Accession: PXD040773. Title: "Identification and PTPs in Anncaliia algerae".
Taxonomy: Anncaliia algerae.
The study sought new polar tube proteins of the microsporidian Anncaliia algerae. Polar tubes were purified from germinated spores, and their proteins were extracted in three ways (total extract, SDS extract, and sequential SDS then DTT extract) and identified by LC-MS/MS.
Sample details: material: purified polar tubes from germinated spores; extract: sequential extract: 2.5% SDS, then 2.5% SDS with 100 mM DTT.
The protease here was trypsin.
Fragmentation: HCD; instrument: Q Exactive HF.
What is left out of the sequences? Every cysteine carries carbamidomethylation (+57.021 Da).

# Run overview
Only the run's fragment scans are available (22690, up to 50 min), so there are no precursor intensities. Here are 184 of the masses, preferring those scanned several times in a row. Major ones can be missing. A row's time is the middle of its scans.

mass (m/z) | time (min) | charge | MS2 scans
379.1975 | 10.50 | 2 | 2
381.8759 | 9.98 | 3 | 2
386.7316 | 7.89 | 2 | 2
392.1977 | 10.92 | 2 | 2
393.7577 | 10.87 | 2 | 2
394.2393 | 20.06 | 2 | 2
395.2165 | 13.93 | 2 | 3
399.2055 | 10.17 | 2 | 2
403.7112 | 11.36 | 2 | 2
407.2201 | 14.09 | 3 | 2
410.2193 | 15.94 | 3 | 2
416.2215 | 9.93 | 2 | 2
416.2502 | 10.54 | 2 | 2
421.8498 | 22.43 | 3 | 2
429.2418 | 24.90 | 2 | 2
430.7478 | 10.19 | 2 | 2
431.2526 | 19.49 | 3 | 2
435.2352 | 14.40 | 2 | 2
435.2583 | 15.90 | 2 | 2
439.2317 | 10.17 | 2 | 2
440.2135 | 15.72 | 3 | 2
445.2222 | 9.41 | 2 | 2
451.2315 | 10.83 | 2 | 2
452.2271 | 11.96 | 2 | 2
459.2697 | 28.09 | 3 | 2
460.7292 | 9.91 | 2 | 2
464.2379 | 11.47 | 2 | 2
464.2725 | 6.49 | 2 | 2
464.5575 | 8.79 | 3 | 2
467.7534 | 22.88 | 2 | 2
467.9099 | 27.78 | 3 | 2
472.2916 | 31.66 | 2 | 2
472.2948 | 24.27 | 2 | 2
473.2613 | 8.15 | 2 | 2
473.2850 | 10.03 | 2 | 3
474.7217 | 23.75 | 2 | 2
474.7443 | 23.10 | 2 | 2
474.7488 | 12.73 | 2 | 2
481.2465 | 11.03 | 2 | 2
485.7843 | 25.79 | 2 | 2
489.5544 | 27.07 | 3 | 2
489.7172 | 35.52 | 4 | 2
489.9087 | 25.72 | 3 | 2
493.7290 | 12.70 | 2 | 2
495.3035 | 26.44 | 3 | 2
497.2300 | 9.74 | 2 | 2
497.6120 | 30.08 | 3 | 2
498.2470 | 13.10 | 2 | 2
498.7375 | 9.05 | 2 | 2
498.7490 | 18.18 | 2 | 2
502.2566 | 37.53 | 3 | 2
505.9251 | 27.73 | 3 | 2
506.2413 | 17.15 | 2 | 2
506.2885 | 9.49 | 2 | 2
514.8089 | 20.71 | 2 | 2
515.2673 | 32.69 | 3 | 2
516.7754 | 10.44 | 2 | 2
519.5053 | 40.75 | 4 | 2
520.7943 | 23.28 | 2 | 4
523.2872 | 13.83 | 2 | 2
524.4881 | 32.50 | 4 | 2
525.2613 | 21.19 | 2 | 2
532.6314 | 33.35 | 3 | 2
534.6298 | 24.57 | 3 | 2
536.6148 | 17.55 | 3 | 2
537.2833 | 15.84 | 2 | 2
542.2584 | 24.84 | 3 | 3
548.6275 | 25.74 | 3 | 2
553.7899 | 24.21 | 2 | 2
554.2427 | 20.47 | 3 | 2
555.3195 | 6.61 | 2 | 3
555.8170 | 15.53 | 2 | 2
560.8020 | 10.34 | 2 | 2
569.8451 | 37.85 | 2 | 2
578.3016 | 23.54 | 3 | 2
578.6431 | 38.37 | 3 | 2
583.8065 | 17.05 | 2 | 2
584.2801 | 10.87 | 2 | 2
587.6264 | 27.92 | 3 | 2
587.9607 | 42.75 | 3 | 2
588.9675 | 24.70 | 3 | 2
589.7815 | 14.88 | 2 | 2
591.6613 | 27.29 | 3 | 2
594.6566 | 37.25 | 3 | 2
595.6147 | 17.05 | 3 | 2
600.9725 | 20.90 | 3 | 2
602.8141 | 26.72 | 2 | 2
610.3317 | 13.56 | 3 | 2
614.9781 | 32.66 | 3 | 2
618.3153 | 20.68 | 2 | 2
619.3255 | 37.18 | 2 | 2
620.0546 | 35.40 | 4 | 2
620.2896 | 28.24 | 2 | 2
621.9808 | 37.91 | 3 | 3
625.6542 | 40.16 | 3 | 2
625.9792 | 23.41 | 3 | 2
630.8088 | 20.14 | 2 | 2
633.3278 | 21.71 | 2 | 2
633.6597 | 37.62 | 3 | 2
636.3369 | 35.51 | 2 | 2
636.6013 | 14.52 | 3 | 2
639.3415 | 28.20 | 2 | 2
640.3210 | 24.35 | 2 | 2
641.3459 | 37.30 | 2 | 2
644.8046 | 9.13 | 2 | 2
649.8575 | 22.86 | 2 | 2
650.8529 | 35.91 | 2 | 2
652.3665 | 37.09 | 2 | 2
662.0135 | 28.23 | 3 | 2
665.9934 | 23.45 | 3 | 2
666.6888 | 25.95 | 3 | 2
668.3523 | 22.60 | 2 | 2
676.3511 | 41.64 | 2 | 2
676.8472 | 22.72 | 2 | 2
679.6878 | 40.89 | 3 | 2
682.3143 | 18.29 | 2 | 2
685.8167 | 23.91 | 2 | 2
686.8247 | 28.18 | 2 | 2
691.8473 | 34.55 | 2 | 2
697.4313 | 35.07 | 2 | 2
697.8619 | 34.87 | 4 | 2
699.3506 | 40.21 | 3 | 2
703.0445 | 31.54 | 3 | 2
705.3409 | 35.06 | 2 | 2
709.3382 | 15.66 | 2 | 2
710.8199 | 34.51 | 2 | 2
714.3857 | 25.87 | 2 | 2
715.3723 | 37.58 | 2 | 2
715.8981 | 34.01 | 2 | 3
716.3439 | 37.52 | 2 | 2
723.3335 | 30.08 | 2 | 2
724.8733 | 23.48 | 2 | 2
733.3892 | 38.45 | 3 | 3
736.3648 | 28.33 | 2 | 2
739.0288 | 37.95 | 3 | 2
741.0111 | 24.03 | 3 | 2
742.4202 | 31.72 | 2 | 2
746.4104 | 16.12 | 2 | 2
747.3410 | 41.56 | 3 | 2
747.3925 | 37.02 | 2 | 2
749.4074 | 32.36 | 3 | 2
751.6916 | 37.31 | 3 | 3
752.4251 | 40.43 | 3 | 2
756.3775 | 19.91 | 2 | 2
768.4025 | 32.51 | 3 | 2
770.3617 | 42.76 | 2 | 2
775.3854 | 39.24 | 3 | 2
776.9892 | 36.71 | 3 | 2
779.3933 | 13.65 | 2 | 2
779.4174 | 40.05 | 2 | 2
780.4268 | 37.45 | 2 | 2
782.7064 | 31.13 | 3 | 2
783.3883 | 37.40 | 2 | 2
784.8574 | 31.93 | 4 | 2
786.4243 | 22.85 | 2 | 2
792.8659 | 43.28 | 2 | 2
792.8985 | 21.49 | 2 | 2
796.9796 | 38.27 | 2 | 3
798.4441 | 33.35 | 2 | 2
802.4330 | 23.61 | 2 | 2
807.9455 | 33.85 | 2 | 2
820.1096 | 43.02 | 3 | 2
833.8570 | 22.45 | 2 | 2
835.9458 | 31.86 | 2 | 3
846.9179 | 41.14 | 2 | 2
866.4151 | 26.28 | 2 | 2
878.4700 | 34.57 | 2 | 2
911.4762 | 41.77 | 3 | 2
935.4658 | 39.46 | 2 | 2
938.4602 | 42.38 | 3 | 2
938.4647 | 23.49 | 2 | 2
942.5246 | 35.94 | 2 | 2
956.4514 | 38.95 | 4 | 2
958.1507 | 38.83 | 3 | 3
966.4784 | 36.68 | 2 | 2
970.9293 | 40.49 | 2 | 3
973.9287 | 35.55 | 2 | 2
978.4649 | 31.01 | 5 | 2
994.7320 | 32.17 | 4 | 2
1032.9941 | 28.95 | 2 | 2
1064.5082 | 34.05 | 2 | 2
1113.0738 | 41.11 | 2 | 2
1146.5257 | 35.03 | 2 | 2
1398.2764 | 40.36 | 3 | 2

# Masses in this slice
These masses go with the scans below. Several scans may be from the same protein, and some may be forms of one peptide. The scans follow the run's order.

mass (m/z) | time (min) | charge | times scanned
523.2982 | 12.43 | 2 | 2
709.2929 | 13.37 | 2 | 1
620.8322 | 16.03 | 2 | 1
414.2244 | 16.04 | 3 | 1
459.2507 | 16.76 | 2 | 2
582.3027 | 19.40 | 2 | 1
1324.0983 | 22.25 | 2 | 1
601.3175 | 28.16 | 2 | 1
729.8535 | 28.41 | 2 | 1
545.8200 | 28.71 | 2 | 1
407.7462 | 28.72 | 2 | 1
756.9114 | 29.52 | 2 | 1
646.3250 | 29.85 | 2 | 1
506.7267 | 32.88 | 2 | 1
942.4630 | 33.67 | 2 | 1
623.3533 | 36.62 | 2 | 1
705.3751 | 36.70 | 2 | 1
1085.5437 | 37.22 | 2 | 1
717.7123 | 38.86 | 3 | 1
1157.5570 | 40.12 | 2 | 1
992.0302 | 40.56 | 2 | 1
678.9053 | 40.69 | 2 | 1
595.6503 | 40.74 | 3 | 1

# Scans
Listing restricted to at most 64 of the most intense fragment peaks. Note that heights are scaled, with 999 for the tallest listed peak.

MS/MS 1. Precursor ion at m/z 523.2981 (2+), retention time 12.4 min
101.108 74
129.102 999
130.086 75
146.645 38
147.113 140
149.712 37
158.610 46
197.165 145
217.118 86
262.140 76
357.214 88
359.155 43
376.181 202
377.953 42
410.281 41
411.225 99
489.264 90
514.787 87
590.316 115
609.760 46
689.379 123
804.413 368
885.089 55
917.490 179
Fragment assignments: 147.113: y1 | 262.140: y2 | 376.181: y3 | 489.264: y4 | 590.316: y5 | 689.379: y6 | 804.413: y7 | 917.490: y8 | 357.214: b3 | 129.102: y1-18 | 130.086: y1-17 | 359.155: y3-17 | 101.108: a1 | 514.787: parent-17^2+
Peptide call: KIDVTINDK
How sure: secure
Other possibilities: none in contention

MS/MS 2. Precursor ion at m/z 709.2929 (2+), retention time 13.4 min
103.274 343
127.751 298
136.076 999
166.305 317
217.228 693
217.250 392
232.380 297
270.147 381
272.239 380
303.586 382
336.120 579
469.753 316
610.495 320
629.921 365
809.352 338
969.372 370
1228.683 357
Fragment assignments: 809.352: y7 | 969.372: y8 | 336.120: b3 | 136.076: Imm-Y
Peptide call: YGDLCSTEEESK
How sure: probable
Other possibilities: none in contention

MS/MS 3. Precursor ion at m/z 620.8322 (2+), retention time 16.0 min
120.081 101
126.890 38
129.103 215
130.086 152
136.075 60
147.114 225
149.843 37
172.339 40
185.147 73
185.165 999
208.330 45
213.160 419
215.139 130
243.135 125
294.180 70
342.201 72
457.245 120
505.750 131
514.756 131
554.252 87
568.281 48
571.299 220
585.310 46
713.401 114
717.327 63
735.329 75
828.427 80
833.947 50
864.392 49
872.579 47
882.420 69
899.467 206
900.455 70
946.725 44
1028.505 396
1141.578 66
Fragment assignments: 147.114: y1 | 294.180: y2 | 457.245: y3 | 585.310: y4 | 713.401: y5 | 828.427: y6 | 899.467: y7 | 1028.505: y8 | 514.756: y8^2+ | 1141.578: y9 | 571.299: y9^2+ | 213.160: b2 | 342.201: b3 | 129.103: y1-18 | 130.086: y1-17 | 568.281: y4-17 | 505.750: y8-18^2+ | 185.165: a2 | 215.139: internal LE-28 | 243.135: internal LE | 120.081: Imm-F | 136.075: Imm-Y
Peptide call: VLEADKQYFK
How sure: secure
Other possibilities: none in contention

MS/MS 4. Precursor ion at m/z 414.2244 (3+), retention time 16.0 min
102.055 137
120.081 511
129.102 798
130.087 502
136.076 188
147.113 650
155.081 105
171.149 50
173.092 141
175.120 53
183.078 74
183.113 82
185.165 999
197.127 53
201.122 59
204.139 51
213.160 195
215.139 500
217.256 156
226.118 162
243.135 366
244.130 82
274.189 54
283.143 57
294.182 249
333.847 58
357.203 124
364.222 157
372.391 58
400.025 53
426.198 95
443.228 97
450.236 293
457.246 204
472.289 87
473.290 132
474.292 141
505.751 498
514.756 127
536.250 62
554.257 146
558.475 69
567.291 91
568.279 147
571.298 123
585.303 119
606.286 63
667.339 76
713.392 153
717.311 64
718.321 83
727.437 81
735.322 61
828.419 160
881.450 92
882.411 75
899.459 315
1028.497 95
Same neutral mass as scan 3, in a different charge state and at about the same time. The peaks in common include that scan's y3, y4, y5, y6, y7, y8, y8^2+ and y9^2+.
Fragment assignments: 147.113: y1 | 294.182: y2 | 457.246: y3 | 585.303: y4 | 713.392: y5 | 357.203: y5^2+ | 828.419: y6 | 899.459: y7 | 450.236: y7^2+ | 1028.497: y8 | 514.756: y8^2+ | 571.298: y9^2+ | 213.160: b2 | 129.102: y1-18 | 130.087: y1-17 | 567.291: y4-18 | 568.279: y4-17 | 881.450: y7-18 | 505.751: y8-18^2+ | 185.165: a2 | 215.139: internal LE-28 | 243.135: internal LE | 244.130: internal DK | 443.228: internal ADKQ | 102.055: Imm-E | 120.081: Imm-F | 136.076: Imm-Y
Peptide call: VLEADKQYFK
How sure: secure
Other possibilities: none in contention

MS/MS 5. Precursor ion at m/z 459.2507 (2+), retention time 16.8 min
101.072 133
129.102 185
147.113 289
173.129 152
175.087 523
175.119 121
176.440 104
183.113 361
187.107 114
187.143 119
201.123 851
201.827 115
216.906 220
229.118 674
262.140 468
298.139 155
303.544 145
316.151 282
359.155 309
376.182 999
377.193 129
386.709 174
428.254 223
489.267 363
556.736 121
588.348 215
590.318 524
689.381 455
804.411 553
Compared with scan 1, the neutral mass is about 128.09 Da lighter. The peaks in common include scan 1's y1, y2, y3, y4, y5, y6 and y7. Shifted by that mass: that scan's b3 to 229.118 (b2 here).
Fragment assignments: 147.113: y1 | 262.140: y2 | 376.182: y3 | 489.267: y4 | 590.318: y5 | 689.381: y6 | 804.411: y7 | 229.118: b2 | 129.102: y1-18 | 359.155: y3-17 | 201.123: a2 | 298.139: internal DVT-18 | 316.151: internal DVT | 428.254: internal VTIN
Peptide call: IDVTINDK
How sure: secure
Other possibilities: none in contention

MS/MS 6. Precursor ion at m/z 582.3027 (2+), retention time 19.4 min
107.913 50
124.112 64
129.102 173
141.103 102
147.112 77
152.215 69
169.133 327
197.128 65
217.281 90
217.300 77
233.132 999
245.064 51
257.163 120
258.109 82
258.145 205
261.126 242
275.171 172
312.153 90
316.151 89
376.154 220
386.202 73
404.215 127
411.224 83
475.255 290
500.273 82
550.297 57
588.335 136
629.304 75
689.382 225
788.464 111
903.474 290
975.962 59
Fragment assignments: 147.112: y1 | 275.171: y2 | 404.215: y3 | 475.255: y4 | 588.335: y5 | 689.382: y6 | 903.474: y8 | 261.126: b2 | 376.154: b3 | 129.102: y1-18 | 257.163: y2-18 | 258.145: y2-17 | 386.202: y3-18 | 500.273: y9-17^2+ | 197.128: b2-64 | 312.153: b3-64 | 411.224: b4-64 | 233.132: a2 | 258.109: internal EQ | 316.151: internal DVT
Peptide call: M[Oxidation]IDVTIAEQK
How sure: secure
Other possibilities: none in contention

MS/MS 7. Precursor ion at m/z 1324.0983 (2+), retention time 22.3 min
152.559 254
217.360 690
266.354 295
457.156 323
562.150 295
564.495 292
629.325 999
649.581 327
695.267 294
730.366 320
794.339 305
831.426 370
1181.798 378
Fragment assignments: 629.325: y5 | 730.366: y6 | 831.426: y7 | 457.156: internal PDED
Peptide call: YYPDEDGASVSTTETTVTTPEQQK
How sure: uncertain
Other possibilities: none in contention

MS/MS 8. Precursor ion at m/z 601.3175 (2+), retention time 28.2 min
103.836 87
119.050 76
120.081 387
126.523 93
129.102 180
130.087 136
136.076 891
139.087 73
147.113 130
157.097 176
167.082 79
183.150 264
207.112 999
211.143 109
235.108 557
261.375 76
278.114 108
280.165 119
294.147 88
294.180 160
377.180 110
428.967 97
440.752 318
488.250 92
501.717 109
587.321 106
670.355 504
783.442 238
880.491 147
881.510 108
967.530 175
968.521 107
Fragment assignments: 147.113: y1 | 294.180: y2 | 670.355: y5 | 783.442: y6 | 880.491: y7 | 440.752: y7^2+ | 967.530: y8 | 235.108: b2 | 129.102: y1-18 | 130.087: y1-17 | 207.112: a2 | 294.147: a3 | 183.150: internal PI-28 | 211.143: internal PI | 278.114: internal YN | 377.180: internal YNV | 488.250: internal PIYN | 587.321: internal PIYNV | 120.081: Imm-F | 136.076: Imm-Y
Peptide call: AYSPIYNVFK
How sure: secure
Other possibilities: none in contention

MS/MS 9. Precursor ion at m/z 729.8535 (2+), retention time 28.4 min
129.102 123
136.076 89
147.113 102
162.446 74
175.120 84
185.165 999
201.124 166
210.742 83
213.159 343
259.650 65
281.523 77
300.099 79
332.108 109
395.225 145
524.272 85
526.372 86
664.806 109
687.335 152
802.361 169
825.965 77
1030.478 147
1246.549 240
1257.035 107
Fragment assignments: 147.113: y1 | 395.225: y3 | 524.272: y4 | 687.335: y5 | 802.361: y6 | 1030.478: y8 | 1246.549: y10 | 213.159: b2 | 129.102: y1-18 | 185.165: a2 | 201.124: internal VT | 332.108: internal TDD | 136.076: Imm-Y
Peptide call: IVTDDIDYETFK
How sure: secure
Other possibilities: none in contention

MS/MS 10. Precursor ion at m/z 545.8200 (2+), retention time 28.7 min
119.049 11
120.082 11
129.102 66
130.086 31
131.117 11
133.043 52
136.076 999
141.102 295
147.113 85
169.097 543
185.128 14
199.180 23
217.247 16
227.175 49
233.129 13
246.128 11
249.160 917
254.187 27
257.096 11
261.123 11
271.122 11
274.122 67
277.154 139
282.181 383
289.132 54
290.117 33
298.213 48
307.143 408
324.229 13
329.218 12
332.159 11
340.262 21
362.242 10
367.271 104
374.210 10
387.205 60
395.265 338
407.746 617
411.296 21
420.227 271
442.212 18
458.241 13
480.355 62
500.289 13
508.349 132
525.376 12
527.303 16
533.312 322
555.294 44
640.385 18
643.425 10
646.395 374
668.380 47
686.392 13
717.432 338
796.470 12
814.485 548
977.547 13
Fragment assignments: 147.113: y1 | 307.143: y2 | 420.227: y3 | 533.312: y4 | 646.395: y5 | 717.432: y6 | 814.485: y7 | 407.746: y7^2+ | 977.547: y8 | 277.154: b2 | 374.210: b3 | 129.102: y1-18 | 130.086: y1-17 | 289.132: y2-18 | 290.117: y2-17 | 249.160: a2 | 141.102: internal PA-28 | 169.097: internal PA | 185.128: internal AI | 199.180: internal IL-28 | 227.175: internal IL | 233.129: internal YP-28 | 246.128: internal LC-28 | 261.123: internal YP | 274.122: internal LC | 282.181: internal PAI | 298.213: internal AIL | 332.159: internal YPA | 340.262: internal ILL | 387.205: internal LLC | 395.265: internal PAIL | 411.296: internal AILL | 500.289: internal ILLC | 508.349: internal PAILL | 668.380: internal PAILLC | 133.043: Imm-C(cam) | 136.076: Imm-Y
Peptide call: IYPAILLCK
How sure: secure
Other possibilities: none in contention

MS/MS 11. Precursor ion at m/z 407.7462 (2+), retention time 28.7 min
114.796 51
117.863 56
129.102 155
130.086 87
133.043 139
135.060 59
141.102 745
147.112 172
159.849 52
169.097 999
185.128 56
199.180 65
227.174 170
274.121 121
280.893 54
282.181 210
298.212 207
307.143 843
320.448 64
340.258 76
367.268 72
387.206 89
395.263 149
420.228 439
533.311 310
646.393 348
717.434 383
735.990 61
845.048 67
Against scan 10, the neutral mass is about 276.15 Da lighter. The peaks in common include scan 10's y1, y2, y3, y4, y5 and y6.
Fragment assignments: 147.112: y1 | 307.143: y2 | 420.228: y3 | 533.311: y4 | 646.393: y5 | 717.434: y6 | 169.097: b2 | 282.181: b3 | 395.263: b4 | 129.102: y1-18 | 130.086: y1-17 | 141.102: a2 | 367.268: a4 | 185.128: internal AI | 199.180: internal IL-28 | 227.174: internal IL | 274.121: internal LC | 298.212: internal AIL | 340.258: internal ILL | 387.206: internal LLC | 133.043: Imm-C(cam)
Peptide call: PAILLCK
How sure: secure
Other possibilities: none in contention

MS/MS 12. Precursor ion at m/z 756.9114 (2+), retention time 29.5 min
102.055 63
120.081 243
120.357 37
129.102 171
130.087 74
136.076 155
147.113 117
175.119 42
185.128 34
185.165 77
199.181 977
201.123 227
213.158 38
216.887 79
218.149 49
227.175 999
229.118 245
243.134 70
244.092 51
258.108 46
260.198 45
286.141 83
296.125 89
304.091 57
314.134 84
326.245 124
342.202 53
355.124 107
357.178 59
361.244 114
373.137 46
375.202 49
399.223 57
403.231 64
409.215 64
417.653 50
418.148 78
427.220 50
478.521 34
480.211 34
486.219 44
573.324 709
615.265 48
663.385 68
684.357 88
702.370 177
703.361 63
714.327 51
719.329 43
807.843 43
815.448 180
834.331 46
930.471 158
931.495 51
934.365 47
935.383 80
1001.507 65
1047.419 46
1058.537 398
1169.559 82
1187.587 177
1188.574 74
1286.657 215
Fragment assignments: 147.113: y1 | 260.198: y2 | 361.244: y3 | 573.324: y5 | 702.370: y6 | 815.448: y7 | 930.471: y8 | 1001.507: y9 | 1058.537: y10 | 1187.587: y11 | 1286.657: y12 | 227.175: b2 | 326.245: b3 | 129.102: y1-18 | 130.087: y1-17 | 684.357: y6-18 | 399.223: y7-18^2+ | 1169.559: y11-18 | 199.181: a2 | 185.165: internal IV-28 | 201.123: internal VE-28 | 213.158: internal IV | 229.118: internal VE | 243.134: internal IE | 244.092: internal GAD | 258.108: internal EGA | 286.141: internal VEG | 296.125: internal PDT-18 | 314.134: internal PDT | 342.202: internal IVE | 357.178: internal VEGA | 373.137: internal EGAD | 427.220: internal PDTI | 102.055: Imm-E
Peptide call: IIVEGADIEPDTIK
How sure: secure
Other possibilities: none in contention

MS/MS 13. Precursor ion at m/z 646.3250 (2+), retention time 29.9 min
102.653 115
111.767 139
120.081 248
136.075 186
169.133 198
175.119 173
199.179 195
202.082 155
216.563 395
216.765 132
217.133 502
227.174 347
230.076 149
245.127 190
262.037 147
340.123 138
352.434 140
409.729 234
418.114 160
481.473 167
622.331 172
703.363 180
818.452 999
Fragment assignments: 175.119: y1 | 622.331: y5 | 818.452: y7 | 409.729: y7^2+ | 230.076: b2 | 202.082: a2 | 217.133: internal PF-28 | 245.127: internal PF | 120.081: Imm-F | 136.075: Imm-Y
Peptide call: NDPFPVLNGYR
How sure: favoured
Other possibilities: none in contention

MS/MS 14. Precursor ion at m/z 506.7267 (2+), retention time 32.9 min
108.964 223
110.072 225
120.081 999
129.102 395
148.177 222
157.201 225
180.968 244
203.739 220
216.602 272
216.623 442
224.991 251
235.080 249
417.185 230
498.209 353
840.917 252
Fragment assignments: 498.209: parent-17^2+ | 120.081: Imm-F
Peptide call: KRNFCQC
How sure: uncertain
Other possibilities: none in contention

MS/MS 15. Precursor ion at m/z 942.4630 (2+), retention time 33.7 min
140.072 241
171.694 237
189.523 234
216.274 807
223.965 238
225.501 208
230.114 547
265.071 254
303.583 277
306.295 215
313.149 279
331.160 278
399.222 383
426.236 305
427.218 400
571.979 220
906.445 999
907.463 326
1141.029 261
Fragment assignments: 906.445: y7 | 230.114: b2 | 331.160: b3 | 313.149: b3-18 | 426.236: b4-18 | 427.218: b4-17
Peptide call: QTTLLEYEPIFCQNK
How sure: uncertain
Other possibilities: none in contention

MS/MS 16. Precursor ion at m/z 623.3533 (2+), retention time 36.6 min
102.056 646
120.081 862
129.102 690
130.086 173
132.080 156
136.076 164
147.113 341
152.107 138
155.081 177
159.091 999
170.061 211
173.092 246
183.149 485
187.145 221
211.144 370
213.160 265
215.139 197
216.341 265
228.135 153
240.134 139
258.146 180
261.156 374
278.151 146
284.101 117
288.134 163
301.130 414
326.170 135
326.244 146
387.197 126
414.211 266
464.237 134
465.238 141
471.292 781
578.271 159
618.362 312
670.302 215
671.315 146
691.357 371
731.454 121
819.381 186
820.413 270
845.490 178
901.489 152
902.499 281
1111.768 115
Fragment assignments: 147.113: y1 | 261.156: y2 | 471.292: y4 | 618.362: y5 | 731.454: y6 | 845.490: y7 | 215.139: b2 | 129.102: y1-18 | 130.086: y1-17 | 187.145: a2 | 414.211: internal WNI | 120.081: Imm-F | 159.091: Imm-W
Peptide call: LTWNIFPINK
How sure: secure
Other possibilities: none in contention

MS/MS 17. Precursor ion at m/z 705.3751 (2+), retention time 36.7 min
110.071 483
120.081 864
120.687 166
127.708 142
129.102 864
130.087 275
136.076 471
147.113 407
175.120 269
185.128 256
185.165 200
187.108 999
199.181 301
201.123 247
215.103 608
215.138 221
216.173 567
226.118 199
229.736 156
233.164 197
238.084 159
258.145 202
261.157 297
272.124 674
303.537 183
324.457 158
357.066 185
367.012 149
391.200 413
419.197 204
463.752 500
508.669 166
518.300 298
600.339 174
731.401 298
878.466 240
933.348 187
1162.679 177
Fragment assignments: 147.113: y1 | 261.157: y2 | 518.300: y5 | 731.401: y7 | 878.466: y8 | 215.103: b2 | 272.124: b3 | 419.197: b4 | 129.102: y1-18 | 130.087: y1-17 | 187.108: a2 | 391.200: a4 | 201.123: internal SI | 258.145: internal GSI | 120.081: Imm-F
Peptide call: DVGFIFVNGSINK
How sure: secure
Other possibilities: none in contention

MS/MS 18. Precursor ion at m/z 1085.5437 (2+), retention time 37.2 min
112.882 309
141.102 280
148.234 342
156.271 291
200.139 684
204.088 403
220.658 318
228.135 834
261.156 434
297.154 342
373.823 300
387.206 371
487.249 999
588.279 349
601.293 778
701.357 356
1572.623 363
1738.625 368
Fragment assignments: 261.156: y2 | 487.249: y4 | 601.293: y5 | 228.135: b2 | 588.279: b5 | 701.357: b6 | 297.154: b3-18 | 200.139: a2 | 387.206: internal CLL
Peptide call: NLSCLLLNGNLELDNPENK
How sure: probable
Other possibilities: none in contention

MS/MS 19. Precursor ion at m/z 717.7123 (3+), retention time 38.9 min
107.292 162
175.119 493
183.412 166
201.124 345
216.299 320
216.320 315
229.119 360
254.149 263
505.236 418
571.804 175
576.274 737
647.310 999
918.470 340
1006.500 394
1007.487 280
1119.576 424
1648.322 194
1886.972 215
Fragment assignments: 175.119: y1 | 505.236: y5 | 576.274: y6 | 647.310: y7 | 918.470: y10 | 229.119: b2 | 1006.500: b9 | 1119.576: b10 | 201.124: a2
Peptide call: DIIQNHVGEIIGTLAAGTGDR isolated at M+1
How sure: probable
Other possibilities: none in contention

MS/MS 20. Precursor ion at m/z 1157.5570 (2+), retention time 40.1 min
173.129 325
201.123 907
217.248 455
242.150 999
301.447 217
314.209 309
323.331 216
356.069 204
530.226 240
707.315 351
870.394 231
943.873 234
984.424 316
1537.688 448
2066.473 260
Fragment assignments: 707.315: y6 | 870.394: y7 | 984.424: y8 | 1537.688: y13 | 201.123: b2 | 314.209: b3 | 173.129: a2 | 242.150: internal LQ
Peptide call: SILQFSTPDDLLNYSTNEEK
How sure: probable
Other possibilities: none in contention

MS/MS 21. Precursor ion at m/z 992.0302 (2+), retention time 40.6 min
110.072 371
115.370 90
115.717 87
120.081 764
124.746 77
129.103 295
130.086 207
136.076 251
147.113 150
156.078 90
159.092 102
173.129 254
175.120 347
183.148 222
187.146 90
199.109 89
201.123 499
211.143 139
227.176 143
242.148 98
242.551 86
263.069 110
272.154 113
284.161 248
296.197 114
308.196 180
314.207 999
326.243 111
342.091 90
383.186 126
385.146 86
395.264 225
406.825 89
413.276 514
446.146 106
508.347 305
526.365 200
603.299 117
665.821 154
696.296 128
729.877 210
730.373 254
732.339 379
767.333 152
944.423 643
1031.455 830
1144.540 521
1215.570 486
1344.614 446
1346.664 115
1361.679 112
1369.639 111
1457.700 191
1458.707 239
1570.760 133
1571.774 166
Fragment assignments: 175.120: y1 | 603.299: y5 | 732.339: y6 | 944.423: y8 | 1031.455: y9 | 1144.540: y10 | 1215.570: y11 | 1344.614: y12 | 1457.700: y13 | 201.123: b2 | 314.207: b3 | 413.276: b4 | 526.365: b5 | 296.197: b3-18 | 395.264: b4-18 | 508.347: b5-18 | 173.129: a2 | 227.176: internal LL | 326.243: internal LLV | 110.072: Imm-H | 136.076: Imm-Y | 1458.707: y13 M+1
Peptide call: SLLVLLEAISPDEGAYHR
How sure: secure
Other possibilities: none in contention

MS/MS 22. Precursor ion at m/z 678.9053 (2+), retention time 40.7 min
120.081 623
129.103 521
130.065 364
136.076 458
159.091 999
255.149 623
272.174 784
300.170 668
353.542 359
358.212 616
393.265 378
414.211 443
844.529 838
Fragment assignments: 844.529: y8 | 300.170: b2 | 414.211: b3 | 129.103: y1-18 | 272.174: a2 | 358.212: internal PFI | 120.081: Imm-F | 159.091: Imm-W
Peptide call: WLNVPFIIVAGK
How sure: probable
Other possibilities: none in contention

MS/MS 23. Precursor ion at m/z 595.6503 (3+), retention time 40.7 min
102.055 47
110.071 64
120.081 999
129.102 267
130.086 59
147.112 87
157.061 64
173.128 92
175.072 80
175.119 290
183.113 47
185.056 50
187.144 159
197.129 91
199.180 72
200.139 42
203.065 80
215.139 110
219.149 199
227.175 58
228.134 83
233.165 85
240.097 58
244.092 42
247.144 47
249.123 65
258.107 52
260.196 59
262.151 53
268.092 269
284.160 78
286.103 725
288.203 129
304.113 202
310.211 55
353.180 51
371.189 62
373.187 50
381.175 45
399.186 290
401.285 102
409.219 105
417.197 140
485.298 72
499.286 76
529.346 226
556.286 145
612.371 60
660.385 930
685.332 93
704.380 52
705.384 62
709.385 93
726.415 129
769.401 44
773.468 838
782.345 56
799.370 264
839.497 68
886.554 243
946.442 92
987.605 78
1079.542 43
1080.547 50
Fragment assignments: 175.119: y1 | 262.151: y2 | 409.219: y3 | 556.286: y4 | 685.332: y5 | 799.370: y6 | 946.442: y7 | 499.286: b4 | 612.371: b5 | 726.415: b6 | 839.497: b7 | 782.345: y6-17 | 120.081: b2-18^2+ | 709.385: b6-17 | 353.180: internal QEI-18 | 371.189: internal QEI | 102.055: Imm-E
Peptide call: KQEILNLFNEFFSR
How sure: secure
Other possibilities: none in contention

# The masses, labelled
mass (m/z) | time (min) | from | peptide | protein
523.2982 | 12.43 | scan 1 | KIDVTINDK | Uncharacterized protein (A0A059F5D5)
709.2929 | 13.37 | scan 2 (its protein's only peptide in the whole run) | YGDLCSTEEESK | Profilin (A0A059F1K7) (rests on one peptide)
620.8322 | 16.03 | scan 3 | VLEADKQYFK | Uncharacterized protein (A0A059F5D5)
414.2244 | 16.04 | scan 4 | VLEADKQYFK | Uncharacterized protein (A0A059F5D5)
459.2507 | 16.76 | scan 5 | IDVTINDK | Uncharacterized protein (A0A059F5D5)
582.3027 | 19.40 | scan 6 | M[Oxidation]IDVTIAEQK | Uncharacterized protein (A0A059F5D5)
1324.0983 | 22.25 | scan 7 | YYPDEDGASVSTTETTVTTPEQQK (uncertain) | Uncharacterized protein (A0A059F5D5), if the peptide is right
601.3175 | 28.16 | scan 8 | AYSPIYNVFK | Uncharacterized protein (A0A059F5D5)
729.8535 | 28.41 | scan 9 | IVTDDIDYETFK | Protein transport protein SEC23 (A0A059EWJ3)
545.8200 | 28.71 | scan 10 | IYPAILLCK | Uncharacterized protein (A0A059F5D5)
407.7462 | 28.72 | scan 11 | PAILLCK | Uncharacterized protein (A0A059F5D5)
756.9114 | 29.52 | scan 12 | IIVEGADIEPDTIK | Uncharacterized protein (A0A059F5D5)
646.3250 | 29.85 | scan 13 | NDPFPVLNGYR (uncertain) | Protein transport protein SEC23 (A0A059EWJ3), if the peptide is right
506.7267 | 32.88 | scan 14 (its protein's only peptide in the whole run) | KRNFCQC (uncertain) | Uncharacterized protein (A0A059F333), if the peptide is right (rests on one peptide)
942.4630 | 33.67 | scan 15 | QTTLLEYEPIFCQNK (uncertain) | Protein transport protein SEC23 (A0A059EWJ3), if the peptide is right
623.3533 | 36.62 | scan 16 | LTWNIFPINK | Protein transport protein SEC23 (A0A059EWJ3)
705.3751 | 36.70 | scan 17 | DVGFIFVNGSINK | Uncharacterized protein (A0A059EYM2)
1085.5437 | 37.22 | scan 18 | NLSCLLLNGNLELDNPENK | Uncharacterized protein (A0A059EYM2)
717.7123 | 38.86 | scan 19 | DIIQNHVGEIIGTLAAGTGDR isolated at M+1 | Glucose-6-phosphate 1-dehydrogenase (A0A059F2G8)
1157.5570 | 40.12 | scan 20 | SILQFSTPDDLLNYSTNEEK | Uncharacterized protein (A0A059EYM2)
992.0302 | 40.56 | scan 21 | SLLVLLEAISPDEGAYHR | Protein transport protein SEC23 (A0A059EWJ3)
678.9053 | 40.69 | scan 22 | WLNVPFIIVAGK | Glucose-6-phosphate 1-dehydrogenase (A0A059F2G8)
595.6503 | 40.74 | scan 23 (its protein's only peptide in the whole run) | KQEILNLFNEFFSR | Uncharacterized protein (A0A059EZ18) (rests on one peptide)

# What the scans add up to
- Scans 1, 3, 4, 5, 6, 8, 10, 11 and 12: 8 peptides of Uncharacterized protein (H312_00433, A0A059F5D5). These scans cover residues 123-142, 179-192, 256-274 and 374-382 of its 405 residues. Scan 7 may belong here too.
- Scans 9, 16 and 21: 3 peptides of Protein transport protein SEC23 (H312_03319, A0A059EWJ3). These scans cover residues 16-25, 540-557 and 683-694 of its 704 residues. Scans 13 and 15 may belong here too.
- Scans 17, 18 and 20: 3 peptides of Uncharacterized protein (H312_02789, A0A059EYM2). These scans cover residues 183-221 and 232-244 of its 407 residues.
- Scans 19 and 22: 2 peptides of Glucose-6-phosphate 1-dehydrogenase (H312_01433, A0A059F2G8). These scans cover residues 200-220 and 268-279 of its 441 residues.